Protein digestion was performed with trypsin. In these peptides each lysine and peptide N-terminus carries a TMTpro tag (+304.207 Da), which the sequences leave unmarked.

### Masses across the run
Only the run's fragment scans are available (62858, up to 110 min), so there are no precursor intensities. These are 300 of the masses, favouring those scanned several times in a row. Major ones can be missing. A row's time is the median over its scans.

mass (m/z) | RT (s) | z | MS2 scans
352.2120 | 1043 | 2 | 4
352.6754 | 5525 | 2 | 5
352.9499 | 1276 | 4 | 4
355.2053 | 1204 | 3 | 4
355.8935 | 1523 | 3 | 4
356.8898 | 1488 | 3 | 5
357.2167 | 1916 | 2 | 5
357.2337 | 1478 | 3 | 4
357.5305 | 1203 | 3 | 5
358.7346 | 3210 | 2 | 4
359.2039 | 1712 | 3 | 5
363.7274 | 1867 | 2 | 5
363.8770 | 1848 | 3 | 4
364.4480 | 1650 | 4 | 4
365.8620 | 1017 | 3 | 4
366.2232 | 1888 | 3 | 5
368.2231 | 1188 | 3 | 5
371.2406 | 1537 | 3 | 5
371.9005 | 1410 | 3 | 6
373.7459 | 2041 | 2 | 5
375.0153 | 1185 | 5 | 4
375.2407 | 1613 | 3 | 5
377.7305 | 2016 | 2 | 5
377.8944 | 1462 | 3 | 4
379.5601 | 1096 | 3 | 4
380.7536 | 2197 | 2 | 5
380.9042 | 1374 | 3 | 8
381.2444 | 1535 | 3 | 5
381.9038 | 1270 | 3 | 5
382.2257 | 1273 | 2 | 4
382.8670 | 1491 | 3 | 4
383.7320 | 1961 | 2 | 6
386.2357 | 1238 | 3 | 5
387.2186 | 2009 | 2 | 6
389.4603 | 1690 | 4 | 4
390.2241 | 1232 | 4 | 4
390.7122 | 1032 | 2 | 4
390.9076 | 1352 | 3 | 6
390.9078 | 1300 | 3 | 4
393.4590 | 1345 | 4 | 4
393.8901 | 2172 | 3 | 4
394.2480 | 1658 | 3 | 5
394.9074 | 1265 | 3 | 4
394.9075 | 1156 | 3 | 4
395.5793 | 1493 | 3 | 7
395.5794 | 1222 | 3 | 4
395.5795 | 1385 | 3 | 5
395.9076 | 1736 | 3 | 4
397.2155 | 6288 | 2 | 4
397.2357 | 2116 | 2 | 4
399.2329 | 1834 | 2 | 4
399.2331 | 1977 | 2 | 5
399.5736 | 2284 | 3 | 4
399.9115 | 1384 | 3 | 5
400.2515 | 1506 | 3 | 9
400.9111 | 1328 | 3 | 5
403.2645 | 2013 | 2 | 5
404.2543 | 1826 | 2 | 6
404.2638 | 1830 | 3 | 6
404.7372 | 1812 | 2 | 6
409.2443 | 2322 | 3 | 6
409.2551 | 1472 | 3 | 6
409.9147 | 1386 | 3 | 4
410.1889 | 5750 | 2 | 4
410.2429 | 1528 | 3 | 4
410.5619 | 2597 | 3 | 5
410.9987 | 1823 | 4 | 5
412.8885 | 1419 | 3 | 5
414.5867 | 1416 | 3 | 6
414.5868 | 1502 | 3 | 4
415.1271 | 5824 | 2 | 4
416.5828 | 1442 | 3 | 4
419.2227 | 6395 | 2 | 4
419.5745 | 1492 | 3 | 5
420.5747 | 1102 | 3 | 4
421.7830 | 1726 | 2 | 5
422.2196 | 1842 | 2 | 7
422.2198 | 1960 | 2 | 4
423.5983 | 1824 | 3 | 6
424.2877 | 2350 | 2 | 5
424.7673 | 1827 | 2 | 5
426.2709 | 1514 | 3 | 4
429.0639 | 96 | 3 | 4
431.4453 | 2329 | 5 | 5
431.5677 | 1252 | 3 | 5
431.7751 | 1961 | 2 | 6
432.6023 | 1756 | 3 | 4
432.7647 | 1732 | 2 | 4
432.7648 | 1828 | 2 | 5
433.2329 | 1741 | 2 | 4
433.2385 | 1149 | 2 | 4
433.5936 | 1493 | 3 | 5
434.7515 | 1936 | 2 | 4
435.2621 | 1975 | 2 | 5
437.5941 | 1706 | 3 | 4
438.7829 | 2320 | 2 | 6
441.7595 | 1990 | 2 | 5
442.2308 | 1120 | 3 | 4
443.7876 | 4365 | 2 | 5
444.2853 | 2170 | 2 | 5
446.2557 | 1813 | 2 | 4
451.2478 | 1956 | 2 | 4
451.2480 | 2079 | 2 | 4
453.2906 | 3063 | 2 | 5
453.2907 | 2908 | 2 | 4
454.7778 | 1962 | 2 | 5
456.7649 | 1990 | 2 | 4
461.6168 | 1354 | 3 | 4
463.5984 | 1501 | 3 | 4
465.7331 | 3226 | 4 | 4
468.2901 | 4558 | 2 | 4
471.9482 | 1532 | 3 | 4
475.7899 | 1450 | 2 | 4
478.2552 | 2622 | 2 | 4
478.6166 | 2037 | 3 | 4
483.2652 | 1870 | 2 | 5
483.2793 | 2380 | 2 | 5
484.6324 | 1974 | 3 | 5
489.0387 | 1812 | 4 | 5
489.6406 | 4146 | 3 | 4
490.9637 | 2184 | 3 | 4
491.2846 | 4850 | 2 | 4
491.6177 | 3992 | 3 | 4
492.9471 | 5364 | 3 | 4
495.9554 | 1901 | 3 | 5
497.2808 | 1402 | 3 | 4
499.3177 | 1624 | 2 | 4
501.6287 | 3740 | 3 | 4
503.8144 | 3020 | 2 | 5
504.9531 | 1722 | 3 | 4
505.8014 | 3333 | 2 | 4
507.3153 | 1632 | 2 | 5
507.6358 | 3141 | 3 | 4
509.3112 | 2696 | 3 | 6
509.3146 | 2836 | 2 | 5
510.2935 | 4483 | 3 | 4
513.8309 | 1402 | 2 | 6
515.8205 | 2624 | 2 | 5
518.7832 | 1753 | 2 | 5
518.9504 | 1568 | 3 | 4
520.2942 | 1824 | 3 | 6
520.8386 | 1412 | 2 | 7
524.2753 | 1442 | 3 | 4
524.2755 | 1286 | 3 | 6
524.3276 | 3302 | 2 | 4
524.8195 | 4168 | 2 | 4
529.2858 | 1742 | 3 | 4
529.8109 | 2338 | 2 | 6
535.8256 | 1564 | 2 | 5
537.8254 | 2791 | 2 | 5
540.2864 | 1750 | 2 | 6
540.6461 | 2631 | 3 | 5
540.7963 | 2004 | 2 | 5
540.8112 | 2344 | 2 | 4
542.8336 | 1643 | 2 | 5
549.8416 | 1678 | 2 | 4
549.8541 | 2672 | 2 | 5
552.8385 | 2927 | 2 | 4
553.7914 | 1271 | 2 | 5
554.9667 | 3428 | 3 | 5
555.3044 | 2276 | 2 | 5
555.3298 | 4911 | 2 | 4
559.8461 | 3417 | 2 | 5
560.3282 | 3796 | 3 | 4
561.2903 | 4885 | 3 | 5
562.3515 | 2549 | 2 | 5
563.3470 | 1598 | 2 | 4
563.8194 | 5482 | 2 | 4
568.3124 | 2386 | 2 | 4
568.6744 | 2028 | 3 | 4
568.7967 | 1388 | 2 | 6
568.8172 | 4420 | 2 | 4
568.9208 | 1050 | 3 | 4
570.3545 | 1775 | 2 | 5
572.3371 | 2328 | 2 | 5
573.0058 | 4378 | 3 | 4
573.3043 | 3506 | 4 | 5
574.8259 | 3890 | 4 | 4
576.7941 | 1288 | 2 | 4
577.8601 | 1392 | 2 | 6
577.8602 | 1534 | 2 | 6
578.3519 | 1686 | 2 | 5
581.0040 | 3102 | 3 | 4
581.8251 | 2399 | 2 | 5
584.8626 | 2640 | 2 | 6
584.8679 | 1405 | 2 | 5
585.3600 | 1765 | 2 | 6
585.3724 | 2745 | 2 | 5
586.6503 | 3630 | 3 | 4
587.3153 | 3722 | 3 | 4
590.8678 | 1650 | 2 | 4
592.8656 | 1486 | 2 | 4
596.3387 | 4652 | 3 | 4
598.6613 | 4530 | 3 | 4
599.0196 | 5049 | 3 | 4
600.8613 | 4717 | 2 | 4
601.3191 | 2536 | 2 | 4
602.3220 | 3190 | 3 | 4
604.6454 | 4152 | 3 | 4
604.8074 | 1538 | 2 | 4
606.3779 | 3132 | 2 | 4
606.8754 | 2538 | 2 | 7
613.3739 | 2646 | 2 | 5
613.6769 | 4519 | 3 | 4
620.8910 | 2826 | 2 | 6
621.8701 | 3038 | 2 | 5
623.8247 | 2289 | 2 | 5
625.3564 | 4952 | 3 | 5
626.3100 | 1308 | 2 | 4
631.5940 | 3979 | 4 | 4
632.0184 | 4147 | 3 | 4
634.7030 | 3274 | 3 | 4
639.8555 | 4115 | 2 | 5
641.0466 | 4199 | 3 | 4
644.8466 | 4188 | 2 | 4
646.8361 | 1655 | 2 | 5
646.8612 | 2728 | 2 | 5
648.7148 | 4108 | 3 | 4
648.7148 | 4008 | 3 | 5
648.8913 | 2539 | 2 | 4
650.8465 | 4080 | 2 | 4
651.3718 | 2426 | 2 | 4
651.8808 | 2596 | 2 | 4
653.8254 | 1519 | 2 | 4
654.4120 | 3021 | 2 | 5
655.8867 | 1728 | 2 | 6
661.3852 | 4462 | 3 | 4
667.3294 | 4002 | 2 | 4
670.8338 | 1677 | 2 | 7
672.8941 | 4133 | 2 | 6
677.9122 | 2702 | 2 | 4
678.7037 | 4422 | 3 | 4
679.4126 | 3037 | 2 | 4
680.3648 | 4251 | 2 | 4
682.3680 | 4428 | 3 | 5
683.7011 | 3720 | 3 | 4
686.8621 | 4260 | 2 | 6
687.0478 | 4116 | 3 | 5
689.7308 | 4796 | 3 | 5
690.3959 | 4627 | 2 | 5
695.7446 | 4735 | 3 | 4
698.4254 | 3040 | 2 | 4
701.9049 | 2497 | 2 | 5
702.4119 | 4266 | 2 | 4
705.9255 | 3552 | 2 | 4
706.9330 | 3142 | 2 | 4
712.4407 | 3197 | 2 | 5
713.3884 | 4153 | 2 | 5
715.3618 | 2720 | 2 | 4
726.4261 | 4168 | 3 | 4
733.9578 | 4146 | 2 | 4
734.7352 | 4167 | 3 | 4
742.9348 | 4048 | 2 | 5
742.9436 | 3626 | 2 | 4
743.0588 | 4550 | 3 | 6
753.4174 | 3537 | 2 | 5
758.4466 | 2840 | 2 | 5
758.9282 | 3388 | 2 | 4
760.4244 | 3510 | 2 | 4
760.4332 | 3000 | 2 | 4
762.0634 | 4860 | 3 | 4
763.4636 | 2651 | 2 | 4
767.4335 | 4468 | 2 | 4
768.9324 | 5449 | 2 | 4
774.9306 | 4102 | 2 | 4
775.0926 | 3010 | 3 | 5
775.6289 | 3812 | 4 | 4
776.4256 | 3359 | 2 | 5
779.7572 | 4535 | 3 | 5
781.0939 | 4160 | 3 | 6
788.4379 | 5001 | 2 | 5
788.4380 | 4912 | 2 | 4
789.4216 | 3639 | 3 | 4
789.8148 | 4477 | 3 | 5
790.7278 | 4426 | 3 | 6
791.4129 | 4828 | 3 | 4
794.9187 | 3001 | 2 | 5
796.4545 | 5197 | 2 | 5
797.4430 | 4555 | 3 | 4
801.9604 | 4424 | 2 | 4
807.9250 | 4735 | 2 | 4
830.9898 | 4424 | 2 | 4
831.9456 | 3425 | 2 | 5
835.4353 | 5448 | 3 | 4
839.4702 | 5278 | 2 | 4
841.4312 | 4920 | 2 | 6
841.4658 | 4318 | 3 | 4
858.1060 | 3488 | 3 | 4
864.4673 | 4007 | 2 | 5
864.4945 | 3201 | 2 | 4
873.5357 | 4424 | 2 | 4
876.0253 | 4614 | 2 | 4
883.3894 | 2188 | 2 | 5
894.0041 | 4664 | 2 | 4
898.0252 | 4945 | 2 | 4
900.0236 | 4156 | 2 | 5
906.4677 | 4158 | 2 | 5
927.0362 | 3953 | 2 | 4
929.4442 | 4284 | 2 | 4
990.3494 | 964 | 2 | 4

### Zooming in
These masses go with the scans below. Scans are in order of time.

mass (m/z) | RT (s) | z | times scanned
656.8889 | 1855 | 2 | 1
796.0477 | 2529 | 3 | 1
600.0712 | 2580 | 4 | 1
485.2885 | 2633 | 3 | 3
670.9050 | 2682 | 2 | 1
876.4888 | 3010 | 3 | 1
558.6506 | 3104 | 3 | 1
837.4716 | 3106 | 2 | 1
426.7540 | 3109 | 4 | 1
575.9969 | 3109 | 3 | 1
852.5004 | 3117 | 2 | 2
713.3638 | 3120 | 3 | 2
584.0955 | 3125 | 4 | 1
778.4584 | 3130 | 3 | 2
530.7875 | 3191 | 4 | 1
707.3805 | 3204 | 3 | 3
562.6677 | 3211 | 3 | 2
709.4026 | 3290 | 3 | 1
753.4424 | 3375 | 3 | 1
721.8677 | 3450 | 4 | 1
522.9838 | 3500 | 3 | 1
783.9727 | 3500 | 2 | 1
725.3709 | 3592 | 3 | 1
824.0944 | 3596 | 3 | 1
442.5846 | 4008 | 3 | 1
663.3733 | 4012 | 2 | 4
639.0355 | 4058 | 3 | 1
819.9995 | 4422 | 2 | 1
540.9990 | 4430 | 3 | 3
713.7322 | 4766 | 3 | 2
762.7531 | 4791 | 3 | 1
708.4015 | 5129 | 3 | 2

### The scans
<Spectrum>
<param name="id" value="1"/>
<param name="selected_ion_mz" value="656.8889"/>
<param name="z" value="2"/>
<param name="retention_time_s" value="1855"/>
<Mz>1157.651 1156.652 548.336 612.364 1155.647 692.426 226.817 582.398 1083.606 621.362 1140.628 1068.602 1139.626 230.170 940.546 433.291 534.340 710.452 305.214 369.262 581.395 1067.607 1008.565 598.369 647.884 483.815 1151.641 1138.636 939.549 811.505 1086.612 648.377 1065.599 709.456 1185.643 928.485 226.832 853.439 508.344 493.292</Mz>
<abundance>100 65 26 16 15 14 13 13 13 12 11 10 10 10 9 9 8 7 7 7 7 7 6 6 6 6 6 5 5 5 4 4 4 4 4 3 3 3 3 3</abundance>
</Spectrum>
Fragment annotation: 692.43: y4, 621.36: b3, 305.21: whole tag, 647.88: parent-H2O 2+, 648.38: parent-NH3 2+, 508.34: y2, 493.29: b2
Ranking:
1) STQPSGK, probable, 85%

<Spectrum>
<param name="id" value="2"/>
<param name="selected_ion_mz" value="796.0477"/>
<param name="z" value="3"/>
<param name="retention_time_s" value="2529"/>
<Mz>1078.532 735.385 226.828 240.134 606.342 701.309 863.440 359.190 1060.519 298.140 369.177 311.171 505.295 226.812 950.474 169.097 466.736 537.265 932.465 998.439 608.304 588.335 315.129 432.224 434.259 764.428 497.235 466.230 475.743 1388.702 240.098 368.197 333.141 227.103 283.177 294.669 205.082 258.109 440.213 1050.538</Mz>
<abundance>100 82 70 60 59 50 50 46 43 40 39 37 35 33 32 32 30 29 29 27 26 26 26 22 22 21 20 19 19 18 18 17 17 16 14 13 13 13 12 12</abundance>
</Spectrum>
Fragment annotation: 1078.53: b7, 735.39: b4, 240.13: int PAA, 606.34: b3, 701.31: y7, 863.44: b5, 1060.52: b7-H2O, 298.14: int APE, 369.18: int AAPE, 311.17: int PAAA, 505.30: b2, 950.47: b6, 169.10: int PA, 537.27: int PAAAPE, 932.47: b6-H2O, 998.44: y10, 588.34: b3-H2O, 315.13: y3-H2O, 434.26: b1, 497.24: int PAAEQ, 466.23: int PEAPA, 1388.70: b11, 240.10: int EQ-H2O, 333.14: y3, 227.10: int PE, 205.08: y2, 258.11: int EQ, 1050.54: a7
Ranking:
1) EATEQSQPAAAPEAPAAEQGE, secure, 99%

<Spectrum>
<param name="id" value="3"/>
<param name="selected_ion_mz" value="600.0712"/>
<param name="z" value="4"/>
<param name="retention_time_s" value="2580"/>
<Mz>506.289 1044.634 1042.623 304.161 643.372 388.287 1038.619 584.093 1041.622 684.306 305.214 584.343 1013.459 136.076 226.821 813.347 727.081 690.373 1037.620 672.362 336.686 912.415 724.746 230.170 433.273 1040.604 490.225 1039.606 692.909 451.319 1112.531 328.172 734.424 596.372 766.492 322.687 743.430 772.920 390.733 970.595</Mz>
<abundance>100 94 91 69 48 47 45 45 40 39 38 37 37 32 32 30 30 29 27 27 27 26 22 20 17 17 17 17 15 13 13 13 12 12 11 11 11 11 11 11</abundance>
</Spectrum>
Fragment annotation: 506.29: b2, 304.16: y2, 643.37: b6 2+, 684.31: y6, 305.21: whole tag, 1013.46: y9, 136.08: Y immonium, 813.35: y7, 690.37: b4, 672.36: b4-H2O, 912.42: y8, 490.23: y4, 692.91: b7 2+, 1112.53: y10, 734.42: b8-H2O 2+, 596.37: int YK, 743.43: b8 2+, 772.92: y11 2+
Ranking:
1) SNPSYKVTVEGHADER, secure, 99%

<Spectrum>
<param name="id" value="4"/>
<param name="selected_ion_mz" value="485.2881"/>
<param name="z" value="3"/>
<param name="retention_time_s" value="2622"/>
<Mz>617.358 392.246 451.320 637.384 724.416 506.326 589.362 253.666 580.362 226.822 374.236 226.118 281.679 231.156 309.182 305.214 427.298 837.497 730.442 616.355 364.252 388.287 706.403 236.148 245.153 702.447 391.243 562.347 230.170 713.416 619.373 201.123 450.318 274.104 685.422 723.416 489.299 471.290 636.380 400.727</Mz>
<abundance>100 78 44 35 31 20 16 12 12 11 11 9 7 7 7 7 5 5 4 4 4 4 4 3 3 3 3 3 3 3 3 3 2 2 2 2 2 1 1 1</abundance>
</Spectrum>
Fragment annotation: 617.36: b3, 392.25: b1, 451.32: y1, 637.38: y3, 724.42: y4, 589.36: a3, 580.36: y2, 226.12: int PQ, 281.68: y2-H2O 2+, 305.21: whole tag, 837.50: y5, 730.44: b4, 364.25: a1, 706.40: y4-H2O, 702.45: a4, 562.35: y2-H2O, 713.42: b4-NH3, 619.37: y3-H2O, 201.12: int IS, 274.10: int SGE, 489.30: b2, 471.29: b2-H2O
Ranking:
1) SPQISGEK, secure, 99%

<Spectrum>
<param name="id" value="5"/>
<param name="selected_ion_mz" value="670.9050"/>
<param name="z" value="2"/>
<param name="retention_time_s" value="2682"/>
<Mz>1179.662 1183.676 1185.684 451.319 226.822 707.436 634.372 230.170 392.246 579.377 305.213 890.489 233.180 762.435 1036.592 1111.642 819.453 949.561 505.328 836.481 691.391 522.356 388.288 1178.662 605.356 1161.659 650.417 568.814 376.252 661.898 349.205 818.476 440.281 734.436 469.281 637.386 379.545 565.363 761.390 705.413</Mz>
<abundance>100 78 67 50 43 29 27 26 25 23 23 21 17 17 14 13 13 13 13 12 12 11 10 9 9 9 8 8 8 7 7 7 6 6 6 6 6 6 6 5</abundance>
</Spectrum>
Fragment annotation: 451.32: y1, 707.44: y5, 634.37: b3, 392.25: b1, 579.38: y3, 305.21: whole tag, 890.49: b7, 762.44: b5, 819.45: b6, 949.56: y7, 505.33: b2, 836.48: y6, 691.39: b4, 522.36: y2, 650.42: y4, 661.90: parent-H2O 2+, 734.44: a5
Ranking:
1) SLEGAGAK, secure, 99%

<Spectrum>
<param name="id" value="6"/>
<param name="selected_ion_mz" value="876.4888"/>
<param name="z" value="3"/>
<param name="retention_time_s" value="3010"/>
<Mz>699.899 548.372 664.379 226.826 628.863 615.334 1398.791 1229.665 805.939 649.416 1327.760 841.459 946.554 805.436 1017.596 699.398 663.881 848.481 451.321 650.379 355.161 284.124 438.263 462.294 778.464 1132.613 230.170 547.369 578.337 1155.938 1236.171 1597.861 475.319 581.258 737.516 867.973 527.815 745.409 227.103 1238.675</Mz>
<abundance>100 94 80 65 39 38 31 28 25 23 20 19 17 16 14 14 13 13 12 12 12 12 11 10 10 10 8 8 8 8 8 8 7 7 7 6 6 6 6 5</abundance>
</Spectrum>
Fragment annotation: 699.90: b8 2+, 548.37: y2, 664.38: b7 2+, 628.86: b6 2+, 615.33: y9 2+, 1398.79: b8, 1229.67: y9, 805.94: b10 2+, 649.42: y3, 1327.76: b7, 841.46: b11 2+, 946.55: y6, 1017.60: y7, 451.32: y1, 355.16: int AAPN[Deamidated], 284.12: int APN[Deamidated], 438.26: y5 2+, 462.29: b3 2+, 778.46: y4, 1132.61: y8, 578.34: b5 2+, 581.26: int PN[Deamidated]AAPE, 737.52: b1, 867.97: b12-H2O 2+, 527.82: b4 2+, 227.10: int PE
Ranking:
1) KGEMTTAAPN[Deamidated]AAPETPK, secure, 99%

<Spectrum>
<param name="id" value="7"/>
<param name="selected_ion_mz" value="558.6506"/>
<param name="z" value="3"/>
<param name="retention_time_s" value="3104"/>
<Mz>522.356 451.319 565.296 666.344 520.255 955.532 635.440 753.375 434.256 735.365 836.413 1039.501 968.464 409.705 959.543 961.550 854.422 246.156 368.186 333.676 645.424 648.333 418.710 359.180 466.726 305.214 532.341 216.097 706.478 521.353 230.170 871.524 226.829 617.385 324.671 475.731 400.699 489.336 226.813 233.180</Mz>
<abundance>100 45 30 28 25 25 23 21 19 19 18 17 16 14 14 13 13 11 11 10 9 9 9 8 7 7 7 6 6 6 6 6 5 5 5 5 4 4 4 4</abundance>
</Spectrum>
Fragment annotation: 522.36: y2, 451.32: y1, 565.30: b2, 666.34: b3, 635.44: y3, 753.38: b4, 434.26: b1, 735.37: b4-H2O, 836.41: b5-H2O, 1039.50: b7, 968.46: b6, 854.42: b5, 648.33: b3-H2O, 305.21: whole tag, 216.10: int TN, 706.48: y4
Ranking:
1) EMTSTNAIAK, secure, 99%

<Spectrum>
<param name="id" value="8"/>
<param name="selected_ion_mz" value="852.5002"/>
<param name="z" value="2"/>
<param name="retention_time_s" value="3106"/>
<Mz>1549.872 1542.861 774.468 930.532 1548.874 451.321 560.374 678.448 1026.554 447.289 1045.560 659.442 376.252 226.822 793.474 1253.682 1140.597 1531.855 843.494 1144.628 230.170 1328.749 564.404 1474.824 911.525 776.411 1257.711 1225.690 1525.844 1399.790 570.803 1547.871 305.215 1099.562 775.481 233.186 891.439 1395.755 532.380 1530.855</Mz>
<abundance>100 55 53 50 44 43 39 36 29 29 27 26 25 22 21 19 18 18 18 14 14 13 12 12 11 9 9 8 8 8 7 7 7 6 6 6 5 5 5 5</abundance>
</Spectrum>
Fragment annotation: 774.47: b5, 930.53: y5, 451.32: y1, 560.37: b3, 678.45: y3, 1026.55: b7, 447.29: b2, 1045.56: y6, 659.44: b4, 376.25: b1, 793.47: y4, 1253.68: b9, 1140.60: b8, 843.49: parent-H2O 2+, 1144.63: y7, 1328.75: y9, 564.40: y2, 911.53: b6, 1257.71: y8, 1225.69: a9, 570.80: b8 2+, 305.22: whole tag, 532.38: a3
Ranking:
1) AALVDHDNIK, secure, 99%

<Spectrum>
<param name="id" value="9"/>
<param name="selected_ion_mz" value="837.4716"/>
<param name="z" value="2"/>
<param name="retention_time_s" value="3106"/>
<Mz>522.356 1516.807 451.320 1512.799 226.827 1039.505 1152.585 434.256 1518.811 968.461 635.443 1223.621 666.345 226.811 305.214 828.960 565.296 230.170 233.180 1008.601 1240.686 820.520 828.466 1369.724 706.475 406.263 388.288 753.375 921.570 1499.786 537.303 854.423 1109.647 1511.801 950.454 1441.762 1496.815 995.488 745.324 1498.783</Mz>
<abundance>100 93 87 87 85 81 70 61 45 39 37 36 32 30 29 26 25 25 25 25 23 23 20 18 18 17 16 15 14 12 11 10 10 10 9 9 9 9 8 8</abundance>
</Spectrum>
Same neutral mass as scan 7, in a different charge state and at about the same time. Shared peaks include scan 7's b4, b5, b6, b7, y1, y2, y3 and y4.
Fragment annotation: 522.36: y2, 451.32: y1, 1039.51: b7, 1152.59: b8, 434.26: b1, 968.46: b6, 635.44: y3, 1223.62: b9, 666.35: b3, 305.21: whole tag, 828.96: parent-NH3 2+, 565.30: b2, 1008.60: y7, 1240.69: y9, 820.52: y5, 828.47: parent-H2O 2+, 706.48: y4, 406.26: a1, 753.38: b4, 921.57: y6, 537.30: a2, 854.42: b5, 1109.65: y8, 950.45: b6-H2O
Ranking:
1) EMTSTNAIAK, secure, 99%

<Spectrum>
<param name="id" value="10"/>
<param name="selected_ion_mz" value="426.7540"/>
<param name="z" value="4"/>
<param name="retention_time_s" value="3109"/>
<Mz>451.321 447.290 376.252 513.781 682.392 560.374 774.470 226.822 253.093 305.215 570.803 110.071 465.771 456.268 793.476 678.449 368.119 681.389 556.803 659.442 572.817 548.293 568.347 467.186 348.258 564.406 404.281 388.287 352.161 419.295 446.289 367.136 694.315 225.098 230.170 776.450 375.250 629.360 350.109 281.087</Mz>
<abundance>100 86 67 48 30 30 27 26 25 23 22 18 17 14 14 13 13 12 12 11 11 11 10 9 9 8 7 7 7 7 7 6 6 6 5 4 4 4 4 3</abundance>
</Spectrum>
Same neutral mass as scan 8, in a different charge state and at about the same time. Shared peaks include scan 8's b3, b4, b5, b8 2+, y1, y2, y3 and y4.
Fragment annotation: 451.32: y1, 447.29: b2, 376.25: b1, 513.78: b7 2+, 560.37: b3, 774.47: b5, 253.09: int DH, 305.22: whole tag, 570.80: b8 2+, 110.07: H immonium, 465.77: y5 2+, 456.27: b6 2+, 793.48: y4, 678.45: y3, 368.12: int DHD, 659.44: b4, 572.82: y7 2+, 467.19: int VDHD, 348.26: a1, 564.41: y2, 352.16: int VDH, 419.30: a2, 367.14: int HDN, 225.10: int DH-CO, 776.45: y4-NH3, 629.36: y8 2+
Ranking:
1) AALVDHDNIK, secure, 99%

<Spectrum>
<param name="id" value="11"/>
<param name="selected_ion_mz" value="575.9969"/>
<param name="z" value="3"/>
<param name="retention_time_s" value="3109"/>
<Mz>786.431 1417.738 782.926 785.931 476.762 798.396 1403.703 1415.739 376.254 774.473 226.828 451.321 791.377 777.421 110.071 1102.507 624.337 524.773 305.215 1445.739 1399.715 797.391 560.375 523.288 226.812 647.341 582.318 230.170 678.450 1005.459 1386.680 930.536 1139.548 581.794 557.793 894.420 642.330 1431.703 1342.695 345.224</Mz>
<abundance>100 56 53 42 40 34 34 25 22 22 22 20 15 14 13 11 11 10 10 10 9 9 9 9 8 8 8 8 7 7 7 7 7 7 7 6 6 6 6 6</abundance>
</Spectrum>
Compared with scan 10, the neutral mass is about 21.98 Da heavier. Recurring here: scan 10's b1, b3, b5, y1 and y3. Shifted by that mass, divided by the ion's charge: scan 10's b7 2+ to 524.77, b8 2+ to 581.79, y5 2+ to 476.76.
Fragment annotation: 476.76: y5 2+, 376.25: b1, 774.47: b5, 451.32: y1, 110.07: H immonium, 524.77: b7 2+, 305.22: whole tag, 560.38: b3, 678.45: y3, 581.79: b8 2+
Ranking:
1) AALVDHDNIK, carrying a sodium ion in place of a proton (+21.982 Da) at an undetermined site, probable, 90%

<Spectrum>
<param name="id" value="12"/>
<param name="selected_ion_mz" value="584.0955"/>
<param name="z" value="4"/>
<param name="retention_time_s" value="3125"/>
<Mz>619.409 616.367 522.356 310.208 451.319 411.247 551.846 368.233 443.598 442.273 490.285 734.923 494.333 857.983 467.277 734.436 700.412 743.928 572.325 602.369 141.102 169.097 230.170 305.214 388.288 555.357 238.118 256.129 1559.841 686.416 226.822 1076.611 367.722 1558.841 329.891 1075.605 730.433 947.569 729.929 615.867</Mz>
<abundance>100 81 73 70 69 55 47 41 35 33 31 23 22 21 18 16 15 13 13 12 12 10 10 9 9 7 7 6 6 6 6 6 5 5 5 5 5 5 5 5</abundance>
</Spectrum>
Fragment annotation: 619.41: y3, 616.37: b5 2+, 522.36: y2, 310.21: y3 2+, 451.32: y1, 411.25: b5 3+, 551.85: b4 2+, 368.23: b4 3+, 443.60: b6 3+, 442.27: b1, 734.92: b8-H2O 2+, 494.33: b3 2+, 857.98: b10 2+, 467.28: b7 3+, 734.44: y4, 700.41: b7 2+, 743.93: b8 2+, 572.33: b10 3+, 141.10: int PA-CO, 169.10: int PA, 305.21: whole tag, 555.36: b2, 238.12: int PAS-H2O, 256.13: int PAS, 367.72: y4 2+, 329.89: b3 3+
Ranking:
1) HIKDEPASLDPAK, secure, 99%

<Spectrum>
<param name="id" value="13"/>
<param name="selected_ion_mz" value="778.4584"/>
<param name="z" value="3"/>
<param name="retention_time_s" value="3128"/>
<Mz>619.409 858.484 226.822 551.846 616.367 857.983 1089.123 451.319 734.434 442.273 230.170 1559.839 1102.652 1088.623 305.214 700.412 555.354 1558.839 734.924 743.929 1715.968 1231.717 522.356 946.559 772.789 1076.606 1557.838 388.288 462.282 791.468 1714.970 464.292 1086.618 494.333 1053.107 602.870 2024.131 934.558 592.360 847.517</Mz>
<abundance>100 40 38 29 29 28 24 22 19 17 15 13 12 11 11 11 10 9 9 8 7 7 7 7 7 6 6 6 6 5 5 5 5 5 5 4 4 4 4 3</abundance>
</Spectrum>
The same neutral mass as scan 12, at another charge and at about the same time. Recurring here: scan 12's b5 2+, b7 2+, b8 2+, b10 2+, y1, y2, y3 and y4.
Fragment annotation: 619.41: y3, 858.48: b10 2+ isotope, 551.85: b4 2+, 616.37: b5 2+, 857.98: b10 2+, 451.32: y1, 734.43: y4, 442.27: b1, 305.21: whole tag, 700.41: b7 2+, 555.35: b2, 734.92: b8-H2O 2+, 743.93: b8 2+, 1715.97: b10 isotope, 1231.72: b5, 522.36: y2, 946.56: y12 2+, 772.79: parent-NH3 3+, 791.47: b9-H2O 2+, 1714.97: b10, 494.33: b3 2+, 934.56: y6, 847.52: y5
Ranking:
1) HIKDEPASLDPAK, secure, 99%

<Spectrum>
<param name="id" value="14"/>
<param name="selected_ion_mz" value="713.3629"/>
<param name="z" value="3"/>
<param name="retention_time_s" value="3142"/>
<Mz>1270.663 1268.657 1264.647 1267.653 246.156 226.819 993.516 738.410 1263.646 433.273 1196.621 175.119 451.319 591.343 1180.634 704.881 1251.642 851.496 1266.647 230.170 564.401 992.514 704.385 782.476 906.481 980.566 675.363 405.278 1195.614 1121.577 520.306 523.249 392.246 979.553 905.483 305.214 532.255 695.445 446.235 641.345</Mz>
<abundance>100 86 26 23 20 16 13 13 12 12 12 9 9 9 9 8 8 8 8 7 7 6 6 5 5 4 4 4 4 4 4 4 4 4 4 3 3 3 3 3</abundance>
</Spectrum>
Fragment annotation: 451.32: y1, 564.40: y2, 782.48: y4, 675.36: b4, 392.25: b1, 305.21: whole tag, 695.45: y3
Ranking:
1) SPADM[Oxidation]GTTM[Oxidation]QSMLK, probable, 90%
Probably co-isolated: QSAFLQAEAR, 2+, precursor 712.89. Ions: 175.12: y1, 246.16: y2, 446.24: y4, 520.31: b2, 591.34: b3, 738.41: b4, 851.50: b5, 905.48: y8, 979.55: b6, 992.51: y9

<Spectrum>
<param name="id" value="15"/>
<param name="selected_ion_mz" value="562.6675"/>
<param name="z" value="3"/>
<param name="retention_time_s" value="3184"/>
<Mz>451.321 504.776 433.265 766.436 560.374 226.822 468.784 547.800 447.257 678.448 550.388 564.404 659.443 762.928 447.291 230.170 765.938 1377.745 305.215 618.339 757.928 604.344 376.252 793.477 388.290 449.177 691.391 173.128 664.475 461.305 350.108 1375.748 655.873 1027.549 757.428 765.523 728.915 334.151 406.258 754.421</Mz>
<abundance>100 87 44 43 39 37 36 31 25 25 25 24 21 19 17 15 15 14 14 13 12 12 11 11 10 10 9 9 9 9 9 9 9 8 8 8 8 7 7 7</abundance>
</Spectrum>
Against scan 8, the neutral mass is about 18.01 Da lighter. The peaks in common include scan 8's b1, b2, b3, b4, y1, y2, y3 and y4. Moved by the same mass: that scan's y6 to 1027.55.
Fragment annotation: 451.32: y1, 504.78: b7 2+, 560.37: b3, 678.45: y3, 564.40: y2, 659.44: b4, 447.29: b2, 305.22: whole tag, 618.34: b9 2+, 376.25: b1, 793.48: y4, 449.18: int VD[Dehydrated]HD, 350.11: int D[Dehydrated]HD, 655.87: y9 2+, 1027.55: y6, 334.15: int VD[Dehydrated]H
Ranking:
1) AALVD[Dehydrated]HDNIK, probable, 85%

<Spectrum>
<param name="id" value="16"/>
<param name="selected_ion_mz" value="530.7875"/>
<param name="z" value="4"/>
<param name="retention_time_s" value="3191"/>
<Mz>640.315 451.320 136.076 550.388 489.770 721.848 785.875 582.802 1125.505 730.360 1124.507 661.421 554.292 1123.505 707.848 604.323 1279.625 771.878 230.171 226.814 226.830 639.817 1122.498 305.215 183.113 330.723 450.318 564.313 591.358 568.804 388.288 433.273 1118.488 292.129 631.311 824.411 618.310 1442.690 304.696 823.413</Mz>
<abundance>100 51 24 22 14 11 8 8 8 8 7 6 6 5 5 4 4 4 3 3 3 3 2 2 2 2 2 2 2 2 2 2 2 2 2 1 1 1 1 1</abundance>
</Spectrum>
Fragment annotation: 640.32: b9 2+, 451.32: y1, 136.08: Y immonium, 550.39: y2, 489.77: b6 2+, 721.85: b10 2+, 785.88: b11 2+, 582.80: b8 2+, 661.42: y3-NH3, 554.29: b7 2+, 1279.63: b9, 305.22: whole tag, 591.36: b2-NH3, 292.13: int YQ, 631.31: b9-H2O 2+, 1442.69: b10, 304.70: b2 2+
Ranking:
1) FRPGTDEGDYQVK, secure, 99%

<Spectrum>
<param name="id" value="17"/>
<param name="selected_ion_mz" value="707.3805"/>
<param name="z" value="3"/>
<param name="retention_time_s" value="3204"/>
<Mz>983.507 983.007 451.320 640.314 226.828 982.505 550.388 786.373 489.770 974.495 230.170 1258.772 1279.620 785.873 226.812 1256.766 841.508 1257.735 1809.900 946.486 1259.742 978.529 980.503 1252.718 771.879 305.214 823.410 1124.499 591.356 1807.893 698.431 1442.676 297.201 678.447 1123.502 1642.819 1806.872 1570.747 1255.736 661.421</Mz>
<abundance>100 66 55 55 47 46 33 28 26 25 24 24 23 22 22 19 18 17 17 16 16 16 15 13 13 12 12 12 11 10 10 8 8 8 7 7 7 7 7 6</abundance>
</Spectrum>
Same neutral mass as scan 16, in a different charge state and at about the same time. Shared peaks include that scan's b6 2+, b9, b9 2+, b10, b11 2+, y1 and y2.
Fragment annotation: 451.32: y1, 640.31: b9 2+, 550.39: y2, 786.37: b11 2+ isotope, 489.77: b6 2+, 1279.62: b9, 785.87: b11 2+, 841.51: y4, 978.53: b6, 305.21: whole tag, 591.36: b2-NH3, 1442.68: b10, 678.45: y3, 1570.75: b11, 661.42: y3-NH3
Ranking:
1) FRPGTDEGDYQVK, probable, 90%

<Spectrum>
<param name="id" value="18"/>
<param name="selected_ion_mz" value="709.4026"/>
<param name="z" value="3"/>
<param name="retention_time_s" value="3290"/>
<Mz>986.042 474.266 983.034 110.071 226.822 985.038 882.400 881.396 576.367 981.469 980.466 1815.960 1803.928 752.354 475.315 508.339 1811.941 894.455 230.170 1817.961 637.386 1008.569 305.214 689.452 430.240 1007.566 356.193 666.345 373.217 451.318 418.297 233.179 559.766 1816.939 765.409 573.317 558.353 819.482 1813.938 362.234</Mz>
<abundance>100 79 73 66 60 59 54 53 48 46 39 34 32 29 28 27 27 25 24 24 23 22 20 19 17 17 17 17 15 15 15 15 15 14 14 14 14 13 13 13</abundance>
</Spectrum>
Fragment annotation: 508.34: y2, 894.46: b5, 637.39: y3, 305.21: whole tag, 666.35: b3, 451.32: y1, 765.41: b4
Ranking:
1) TEMVEYKEGK, probable, 90%

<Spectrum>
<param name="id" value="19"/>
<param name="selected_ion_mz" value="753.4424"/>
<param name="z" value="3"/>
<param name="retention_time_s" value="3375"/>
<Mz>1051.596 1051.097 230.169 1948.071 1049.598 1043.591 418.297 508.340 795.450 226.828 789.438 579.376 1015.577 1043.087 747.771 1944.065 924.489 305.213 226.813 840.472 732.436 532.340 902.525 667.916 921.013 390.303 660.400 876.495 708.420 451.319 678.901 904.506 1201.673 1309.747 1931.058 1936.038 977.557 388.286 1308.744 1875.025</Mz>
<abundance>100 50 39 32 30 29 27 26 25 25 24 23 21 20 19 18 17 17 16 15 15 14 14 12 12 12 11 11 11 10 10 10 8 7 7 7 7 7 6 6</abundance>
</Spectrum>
Fragment annotation: 418.30: b1, 508.34: y2, 795.45: y5, 789.44: b4, 579.38: y3, 747.77: parent-NH3 3+, 924.49: y6, 305.21: whole tag, 840.47: b9 2+, 732.44: b7 2+, 532.34: b2, 902.53: b5, 667.92: b6 2+, 921.01: y11 2+, 390.30: a1, 660.40: b3, 708.42: y4, 451.32: y1, 678.90: y7 2+, 904.51: b11 2+
Ranking:
1) LNQEIKESEAGK, secure, 99%

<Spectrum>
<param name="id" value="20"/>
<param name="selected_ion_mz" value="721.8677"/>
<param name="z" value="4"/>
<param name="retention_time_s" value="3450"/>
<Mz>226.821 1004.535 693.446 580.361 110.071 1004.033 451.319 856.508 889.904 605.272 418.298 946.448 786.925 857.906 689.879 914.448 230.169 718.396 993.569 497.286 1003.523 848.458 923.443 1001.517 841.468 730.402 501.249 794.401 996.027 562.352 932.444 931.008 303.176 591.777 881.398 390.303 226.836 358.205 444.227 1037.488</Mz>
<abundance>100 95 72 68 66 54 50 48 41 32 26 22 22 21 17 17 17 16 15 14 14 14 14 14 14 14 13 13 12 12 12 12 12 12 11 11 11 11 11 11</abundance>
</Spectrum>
Fragment annotation: 693.45: y3, 580.36: y2, 110.07: H immonium, 451.32: y1, 856.51: y4, 889.90: b13 2+, 418.30: b1, 946.45: b14 2+, 786.93: y11 2+, 689.88: y9 2+, 718.40: y10 2+, 993.57: y5, 497.29: y5 2+, 923.44: b5, 730.40: b4-CH4SO, 794.40: b4, 562.35: y2-H2O, 881.40: b13-NH3 2+, 390.30: a1, 1037.49: b6
Ranking:
1) IM[Oxidation]NDENFQHGGTNIHYLEK, secure, 99%

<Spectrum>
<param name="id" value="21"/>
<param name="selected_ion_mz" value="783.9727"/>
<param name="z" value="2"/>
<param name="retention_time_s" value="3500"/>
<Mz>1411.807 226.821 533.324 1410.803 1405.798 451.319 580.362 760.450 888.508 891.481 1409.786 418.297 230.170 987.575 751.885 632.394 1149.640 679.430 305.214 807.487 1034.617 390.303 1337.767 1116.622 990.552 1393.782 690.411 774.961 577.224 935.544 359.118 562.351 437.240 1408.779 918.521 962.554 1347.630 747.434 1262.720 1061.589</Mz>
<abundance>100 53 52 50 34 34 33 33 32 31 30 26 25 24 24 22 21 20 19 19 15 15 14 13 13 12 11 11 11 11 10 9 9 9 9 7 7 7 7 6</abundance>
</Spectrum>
Fragment annotation: 533.32: b2, 451.32: y1, 580.36: y2, 760.45: b4, 888.51: b5, 418.30: b1, 987.58: b6, 632.39: b3, 1149.64: y7, 679.43: y3, 305.21: whole tag, 807.49: y4, 1034.62: y6, 390.30: a1, 1116.62: b7, 774.96: parent-H2O 2+, 935.54: y5, 562.35: y2-H2O, 918.52: y5-NH3
Ranking:
1) IDVQQVEK, secure, 99%

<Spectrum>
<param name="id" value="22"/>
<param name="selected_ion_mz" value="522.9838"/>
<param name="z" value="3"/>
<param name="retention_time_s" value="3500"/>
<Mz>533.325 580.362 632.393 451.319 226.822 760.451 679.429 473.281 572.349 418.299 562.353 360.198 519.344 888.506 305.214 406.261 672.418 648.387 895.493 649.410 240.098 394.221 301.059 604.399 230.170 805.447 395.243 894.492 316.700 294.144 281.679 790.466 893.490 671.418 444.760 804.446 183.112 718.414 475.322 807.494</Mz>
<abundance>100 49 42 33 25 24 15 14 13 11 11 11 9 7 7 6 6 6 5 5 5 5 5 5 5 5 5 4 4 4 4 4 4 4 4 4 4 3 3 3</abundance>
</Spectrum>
The same neutral mass as scan 21, in a different charge state and at about the same time. Recurring here: that scan's b2, b3, b4, b5, y1, y2, y3 and y4.
Fragment annotation: 533.33: b2, 580.36: y2, 632.39: b3, 451.32: y1, 760.45: b4, 679.43: y3, 418.30: b1, 562.35: y2-H2O, 888.51: b5, 305.21: whole tag, 604.40: a3, 395.24: y4-H2O 2+, 281.68: y2-H2O 2+, 790.47: y4-NH3, 807.49: y4
Ranking:
1) IDVQQVEK, secure, 99%
Probably co-isolated: TLESSAVVIGQR, 3+, precursor 521.97. Ions: 360.20: y3, 473.28: y4, 519.34: b2, 572.35: y5, 648.39: b3, 671.42: y6, 893.49: b6

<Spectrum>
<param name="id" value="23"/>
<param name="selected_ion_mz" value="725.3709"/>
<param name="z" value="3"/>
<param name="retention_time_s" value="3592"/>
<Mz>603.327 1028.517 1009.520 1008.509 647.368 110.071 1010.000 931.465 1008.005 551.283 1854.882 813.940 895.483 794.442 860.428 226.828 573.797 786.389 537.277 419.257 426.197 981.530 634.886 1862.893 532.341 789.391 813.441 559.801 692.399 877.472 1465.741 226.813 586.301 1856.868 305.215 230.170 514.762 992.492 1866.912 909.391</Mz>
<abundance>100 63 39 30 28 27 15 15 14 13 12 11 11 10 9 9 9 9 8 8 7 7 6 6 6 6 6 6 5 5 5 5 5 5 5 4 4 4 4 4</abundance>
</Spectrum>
Fragment annotation: 603.33: y5, 1028.52: y10, 1009.52: b6, 647.37: b3, 110.07: H immonium, 931.47: y9, 895.48: b5, 794.44: b4, 860.43: y8, 573.80: b7 2+, 786.39: b12 2+, 419.26: b1, 426.20: int PAAAD, 981.53: a6, 532.34: b2, 789.39: y7, 877.47: b5-H2O, 586.30: y5-NH3, 305.22: whole tag, 514.76: y10 2+, 992.49: b6-NH3
Ranking:
1) NIDFTNHPAAADPVTMR, secure, 99%

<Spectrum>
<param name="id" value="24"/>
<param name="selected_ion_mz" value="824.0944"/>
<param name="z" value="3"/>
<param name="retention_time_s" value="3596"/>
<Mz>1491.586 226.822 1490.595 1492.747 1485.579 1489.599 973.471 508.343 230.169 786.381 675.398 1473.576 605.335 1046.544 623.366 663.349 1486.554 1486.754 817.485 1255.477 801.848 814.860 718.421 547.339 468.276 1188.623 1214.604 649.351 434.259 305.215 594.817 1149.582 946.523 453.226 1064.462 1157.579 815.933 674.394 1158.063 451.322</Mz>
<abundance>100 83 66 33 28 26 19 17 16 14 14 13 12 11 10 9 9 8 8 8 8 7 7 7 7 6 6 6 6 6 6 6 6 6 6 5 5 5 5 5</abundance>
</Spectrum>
Fragment annotation: 508.34: y2, 786.38: b11 2+, 605.34: b2, 623.37: y3, 663.35: b9 2+, 817.49: b4, 718.42: b3, 468.28: b1, 1188.62: b8, 305.22: whole tag, 594.82: b8 2+, 946.52: b5, 451.32: y1
Ranking:
1) YHIVEGANHMDLYDGK, secure, 99%

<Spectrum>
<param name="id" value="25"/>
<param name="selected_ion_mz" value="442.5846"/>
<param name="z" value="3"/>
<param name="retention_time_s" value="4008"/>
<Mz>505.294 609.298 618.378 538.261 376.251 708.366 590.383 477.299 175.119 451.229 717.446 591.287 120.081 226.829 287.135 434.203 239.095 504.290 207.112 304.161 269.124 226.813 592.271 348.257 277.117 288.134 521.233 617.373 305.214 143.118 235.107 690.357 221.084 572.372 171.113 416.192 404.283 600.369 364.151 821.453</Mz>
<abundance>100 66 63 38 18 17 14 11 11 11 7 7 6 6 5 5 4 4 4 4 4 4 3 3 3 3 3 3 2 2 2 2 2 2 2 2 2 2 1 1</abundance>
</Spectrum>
Fragment annotation: 505.29: b2, 609.30: y5, 618.38: b3, 538.26: y4, 376.25: b1, 708.37: y6, 590.38: a3, 477.30: a2, 175.12: y1, 451.23: y3, 717.45: b4, 591.29: y5-H2O, 120.08: F immonium, 287.14: y2-NH3, 434.20: y3-NH3, 207.11: int SF-CO, 304.16: y2, 592.27: y5-NH3, 348.26: a1, 277.12: int FE, 521.23: y4-NH3, 305.21: whole tag, 143.12: int VA-CO, 235.11: int SF, 690.36: y6-H2O, 171.11: int VA, 600.37: b3-H2O, 364.15: int SFE, 821.45: y7
Ranking:
1) AEIVASFER, secure, 99%

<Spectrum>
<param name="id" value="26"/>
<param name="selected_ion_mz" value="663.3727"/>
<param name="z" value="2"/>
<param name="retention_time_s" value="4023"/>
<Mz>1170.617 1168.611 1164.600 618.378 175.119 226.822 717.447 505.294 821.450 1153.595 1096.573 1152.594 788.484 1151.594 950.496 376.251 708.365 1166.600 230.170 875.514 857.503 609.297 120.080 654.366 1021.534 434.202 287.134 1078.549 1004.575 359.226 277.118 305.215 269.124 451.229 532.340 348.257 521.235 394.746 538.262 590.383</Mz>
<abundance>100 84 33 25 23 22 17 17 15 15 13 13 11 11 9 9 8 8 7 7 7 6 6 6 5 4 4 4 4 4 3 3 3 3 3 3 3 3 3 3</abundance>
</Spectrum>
Same neutral mass as scan 25, in a different charge state and at about the same time. The peaks in common include that scan's b3, b4, y1, y3, y4, y5, y6 and y7.
Fragment annotation: 618.38: b3, 175.12: y1, 717.45: b4, 505.29: b2, 821.45: y7, 788.48: b5, 950.50: y8, 376.25: b1, 708.37: y6, 875.51: b6, 857.50: b6-H2O, 609.30: y5, 120.08: F immonium, 654.37: parent-H2O 2+, 434.20: y3-NH3, 287.13: y2-NH3, 1004.58: b7-H2O, 305.22: whole tag, 451.23: y3, 348.26: a1, 521.24: y4-NH3, 538.26: y4, 590.38: a3
Ranking:
1) AEIVASFER, secure, 99%

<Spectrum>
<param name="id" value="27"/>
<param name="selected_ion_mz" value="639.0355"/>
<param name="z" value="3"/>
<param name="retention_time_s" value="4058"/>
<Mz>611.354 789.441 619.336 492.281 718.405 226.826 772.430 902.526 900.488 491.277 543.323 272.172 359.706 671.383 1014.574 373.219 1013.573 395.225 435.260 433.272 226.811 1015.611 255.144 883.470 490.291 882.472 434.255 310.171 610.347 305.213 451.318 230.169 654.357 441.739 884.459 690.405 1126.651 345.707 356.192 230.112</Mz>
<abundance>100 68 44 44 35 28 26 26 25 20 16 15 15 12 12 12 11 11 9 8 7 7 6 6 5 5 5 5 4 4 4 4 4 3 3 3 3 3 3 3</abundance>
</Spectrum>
Fragment annotation: 789.44: b5, 619.34: b3, 718.41: b4, 772.43: y7, 902.53: b6, 900.49: y8, 543.32: y5, 272.17: y2, 671.38: y6, 1014.57: y9 isotope, 373.22: y3, 1013.57: y9, 433.27: b1, 1015.61: b7, 255.14: y2-NH3, 883.47: y8-NH3, 490.29: b2, 882.47: y8-H2O, 305.21: whole tag, 654.36: y6-NH3, 441.74: y8-H2O 2+, 690.41: a4, 1126.65: y10, 356.19: y3-NH3, 230.11: int QT
Ranking:
1) QGEVAILQTQGLTPR, secure, 99%

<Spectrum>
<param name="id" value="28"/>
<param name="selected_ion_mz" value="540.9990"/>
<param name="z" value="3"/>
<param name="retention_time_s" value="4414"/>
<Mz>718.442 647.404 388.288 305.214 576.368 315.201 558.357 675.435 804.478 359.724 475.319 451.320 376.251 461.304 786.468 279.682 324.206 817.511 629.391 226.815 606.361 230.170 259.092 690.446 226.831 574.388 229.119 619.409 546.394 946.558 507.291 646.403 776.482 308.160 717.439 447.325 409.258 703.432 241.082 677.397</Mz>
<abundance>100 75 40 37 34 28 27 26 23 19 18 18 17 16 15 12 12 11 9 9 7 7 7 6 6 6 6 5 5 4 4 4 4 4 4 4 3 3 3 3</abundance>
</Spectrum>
Fragment annotation: 718.44: b5, 647.40: b4, 305.21: whole tag, 576.37: b3, 558.36: b3-H2O, 675.44: y3, 804.48: y4, 475.32: b2, 451.32: y1, 376.25: b1, 786.47: y4-H2O, 817.51: b6, 629.39: b4-H2O, 690.45: a5, 229.12: int VE, 619.41: a4, 546.39: y2-H2O, 946.56: b7, 447.33: a2, 241.08: int EE[Dehydrated]
Ranking:
1) AVTAAVEE[Dehydrated]LK, favoured, 70%

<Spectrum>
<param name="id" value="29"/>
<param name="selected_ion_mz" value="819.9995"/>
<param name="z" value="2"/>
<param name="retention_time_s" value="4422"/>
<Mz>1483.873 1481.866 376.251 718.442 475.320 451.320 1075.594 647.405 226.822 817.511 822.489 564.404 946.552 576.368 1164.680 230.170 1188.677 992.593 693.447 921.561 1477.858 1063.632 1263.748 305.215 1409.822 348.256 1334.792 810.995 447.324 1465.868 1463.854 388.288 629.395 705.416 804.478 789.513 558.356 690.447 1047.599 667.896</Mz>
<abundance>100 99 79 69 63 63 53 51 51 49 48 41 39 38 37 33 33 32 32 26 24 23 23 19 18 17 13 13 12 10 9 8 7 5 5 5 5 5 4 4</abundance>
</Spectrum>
Fragment annotation: 376.25: b1, 718.44: b5, 475.32: b2, 451.32: y1, 1075.59: b8, 647.41: b4, 817.51: b6, 822.49: y4, 564.40: y2, 946.55: b7, 576.37: b3, 1164.68: y8, 1188.68: b9, 992.59: y6, 693.45: y3, 921.56: y5, 1063.63: y7, 1263.75: y9, 305.22: whole tag, 348.26: a1, 811.00: parent-H2O 2+, 447.32: a2, 629.40: b4-H2O, 804.48: y4-H2O, 789.51: a6, 558.36: b3-H2O, 690.45: a5, 1047.60: a8
Ranking:
1) AVTAAVEELK, secure, 99%

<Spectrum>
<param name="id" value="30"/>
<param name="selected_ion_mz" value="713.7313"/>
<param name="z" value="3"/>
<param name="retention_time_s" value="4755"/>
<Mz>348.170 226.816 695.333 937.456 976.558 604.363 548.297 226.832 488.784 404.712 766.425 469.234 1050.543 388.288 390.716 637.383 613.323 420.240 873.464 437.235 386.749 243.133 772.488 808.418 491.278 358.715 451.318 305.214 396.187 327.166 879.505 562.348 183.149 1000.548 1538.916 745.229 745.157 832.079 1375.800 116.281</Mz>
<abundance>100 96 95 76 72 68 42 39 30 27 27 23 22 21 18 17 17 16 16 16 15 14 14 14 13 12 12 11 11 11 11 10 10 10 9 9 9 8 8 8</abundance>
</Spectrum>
Fragment annotation: 695.33: b3, 937.46: b5, 976.56: y6, 548.30: b2, 488.78: y6 2+, 766.43: y4, 1050.54: b6, 637.38: y3, 420.24: b1, 873.46: b5-CH4SO, 772.49: int PLEK, 808.42: b4, 305.21: whole tag, 879.51: y5
Ranking:
1) DQM[Oxidation]IEILPLEKGE, secure, 99%

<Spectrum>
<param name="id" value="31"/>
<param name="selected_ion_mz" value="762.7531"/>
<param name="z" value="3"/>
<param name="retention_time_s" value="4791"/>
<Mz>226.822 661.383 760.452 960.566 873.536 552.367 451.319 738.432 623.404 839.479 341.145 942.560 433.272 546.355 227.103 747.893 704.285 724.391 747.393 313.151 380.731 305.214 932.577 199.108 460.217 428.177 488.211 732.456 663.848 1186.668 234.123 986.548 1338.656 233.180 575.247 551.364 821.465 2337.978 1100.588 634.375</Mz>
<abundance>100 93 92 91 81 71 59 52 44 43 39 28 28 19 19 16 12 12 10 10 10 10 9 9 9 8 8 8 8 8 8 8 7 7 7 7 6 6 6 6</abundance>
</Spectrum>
Fragment annotation: 661.38: b3, 760.45: b4, 960.57: b6, 873.54: b5, 552.37: y2, 451.32: y1, 738.43: y4, 623.40: y3, 839.48: y5, 341.15: int PEN, 942.56: b6-H2O, 433.27: b1, 546.36: b2, 227.10: int PE, 704.29: int PENFTD, 305.21: whole tag, 932.58: a6, 199.11: int PE-CO, 428.18: int SPEN, 488.21: int PENF, 732.46: a4, 663.85: y9 2+, 1186.67: b8, 986.55: y6, 821.47: y5-H2O, 1100.59: y7
Ranking:
1) QIDVLSPENFTDATK, secure, 99%

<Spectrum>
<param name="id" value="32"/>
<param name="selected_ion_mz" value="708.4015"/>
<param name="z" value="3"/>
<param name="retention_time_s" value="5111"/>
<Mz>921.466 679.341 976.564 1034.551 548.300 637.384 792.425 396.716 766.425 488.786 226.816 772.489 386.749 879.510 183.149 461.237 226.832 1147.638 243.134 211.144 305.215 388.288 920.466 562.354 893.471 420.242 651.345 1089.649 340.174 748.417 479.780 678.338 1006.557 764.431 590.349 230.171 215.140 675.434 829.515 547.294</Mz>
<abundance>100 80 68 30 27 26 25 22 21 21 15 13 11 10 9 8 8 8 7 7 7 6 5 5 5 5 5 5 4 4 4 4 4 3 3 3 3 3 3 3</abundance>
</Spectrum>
Against scan 30, this peptide measures about 15.99 Da lighter. Recurring here: that scan's b1, b2, y3, y4, y5, y6 and y6 2+. Moved by the same mass: scan 30's b3 to 679.34, b4 to 792.43, b5 to 921.47, b6 to 1034.55.
Fragment annotation: 921.47: b5, 679.34: b3, 976.56: y6, 1034.55: b6, 548.30: b2, 637.38: y3, 792.43: b4, 766.43: y4, 488.79: y6 2+, 772.49: int PLEK, 879.51: y5, 183.15: int LP-CO, 1147.64: b7, 243.13: int IE, 211.14: int LP, 305.22: whole tag, 562.35: int EK, 893.47: a5, 420.24: b1, 651.35: a3, 1089.65: y7, 748.42: y4-H2O, 479.78: y6-H2O 2+, 1006.56: a6, 764.43: a4, 215.14: int IE-CO, 675.43: int LEK, 829.52: int PLEKG
Ranking:
1) DQMIEILPLEKGE, secure, 99%

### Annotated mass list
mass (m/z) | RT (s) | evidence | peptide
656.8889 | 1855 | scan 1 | STQPSGK
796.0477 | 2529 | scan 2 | EATEQSQPAAAPEAPAAEQGE
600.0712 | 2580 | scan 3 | SNPSYKVTVEGHADER
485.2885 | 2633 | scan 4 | SPQISGEK
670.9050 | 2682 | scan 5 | SLEGAGAK
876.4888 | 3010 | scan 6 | KGEMTTAAPN[Deamidated]AAPETPK
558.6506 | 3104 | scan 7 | EMTSTNAIAK
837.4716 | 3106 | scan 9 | EMTSTNAIAK
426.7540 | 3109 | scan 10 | AALVDHDNIK
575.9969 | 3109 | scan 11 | AALVDHDNIK, carrying a sodium ion in place of a proton (+21.982 Da) at an undetermined site
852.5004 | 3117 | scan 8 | AALVDHDNIK
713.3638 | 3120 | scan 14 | SPADM[Oxidation]GTTM[Oxidation]QSMLK
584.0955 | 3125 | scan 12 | HIKDEPASLDPAK
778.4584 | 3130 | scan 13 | HIKDEPASLDPAK
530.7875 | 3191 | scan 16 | FRPGTDEGDYQVK
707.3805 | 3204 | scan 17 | FRPGTDEGDYQVK
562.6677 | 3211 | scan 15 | AALVD[Dehydrated]HDNIK
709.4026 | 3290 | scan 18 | TEMVEYKEGK
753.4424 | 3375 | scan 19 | LNQEIKESEAGK
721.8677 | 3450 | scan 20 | IM[Oxidation]NDENFQHGGTNIHYLEK
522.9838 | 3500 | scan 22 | IDVQQVEK
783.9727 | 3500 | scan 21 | IDVQQVEK
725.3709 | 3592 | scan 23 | NIDFTNHPAAADPVTMR
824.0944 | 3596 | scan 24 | YHIVEGANHMDLYDGK
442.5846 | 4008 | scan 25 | AEIVASFER
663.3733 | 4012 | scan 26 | AEIVASFER
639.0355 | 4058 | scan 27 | QGEVAILQTQGLTPR
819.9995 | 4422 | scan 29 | AVTAAVEELK
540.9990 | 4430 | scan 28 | AVTAAVEE[Dehydrated]LK (uncertain)
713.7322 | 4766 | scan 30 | DQM[Oxidation]IEILPLEKGE
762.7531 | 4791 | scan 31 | QIDVLSPENFTDATK
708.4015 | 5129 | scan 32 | DQMIEILPLEKGE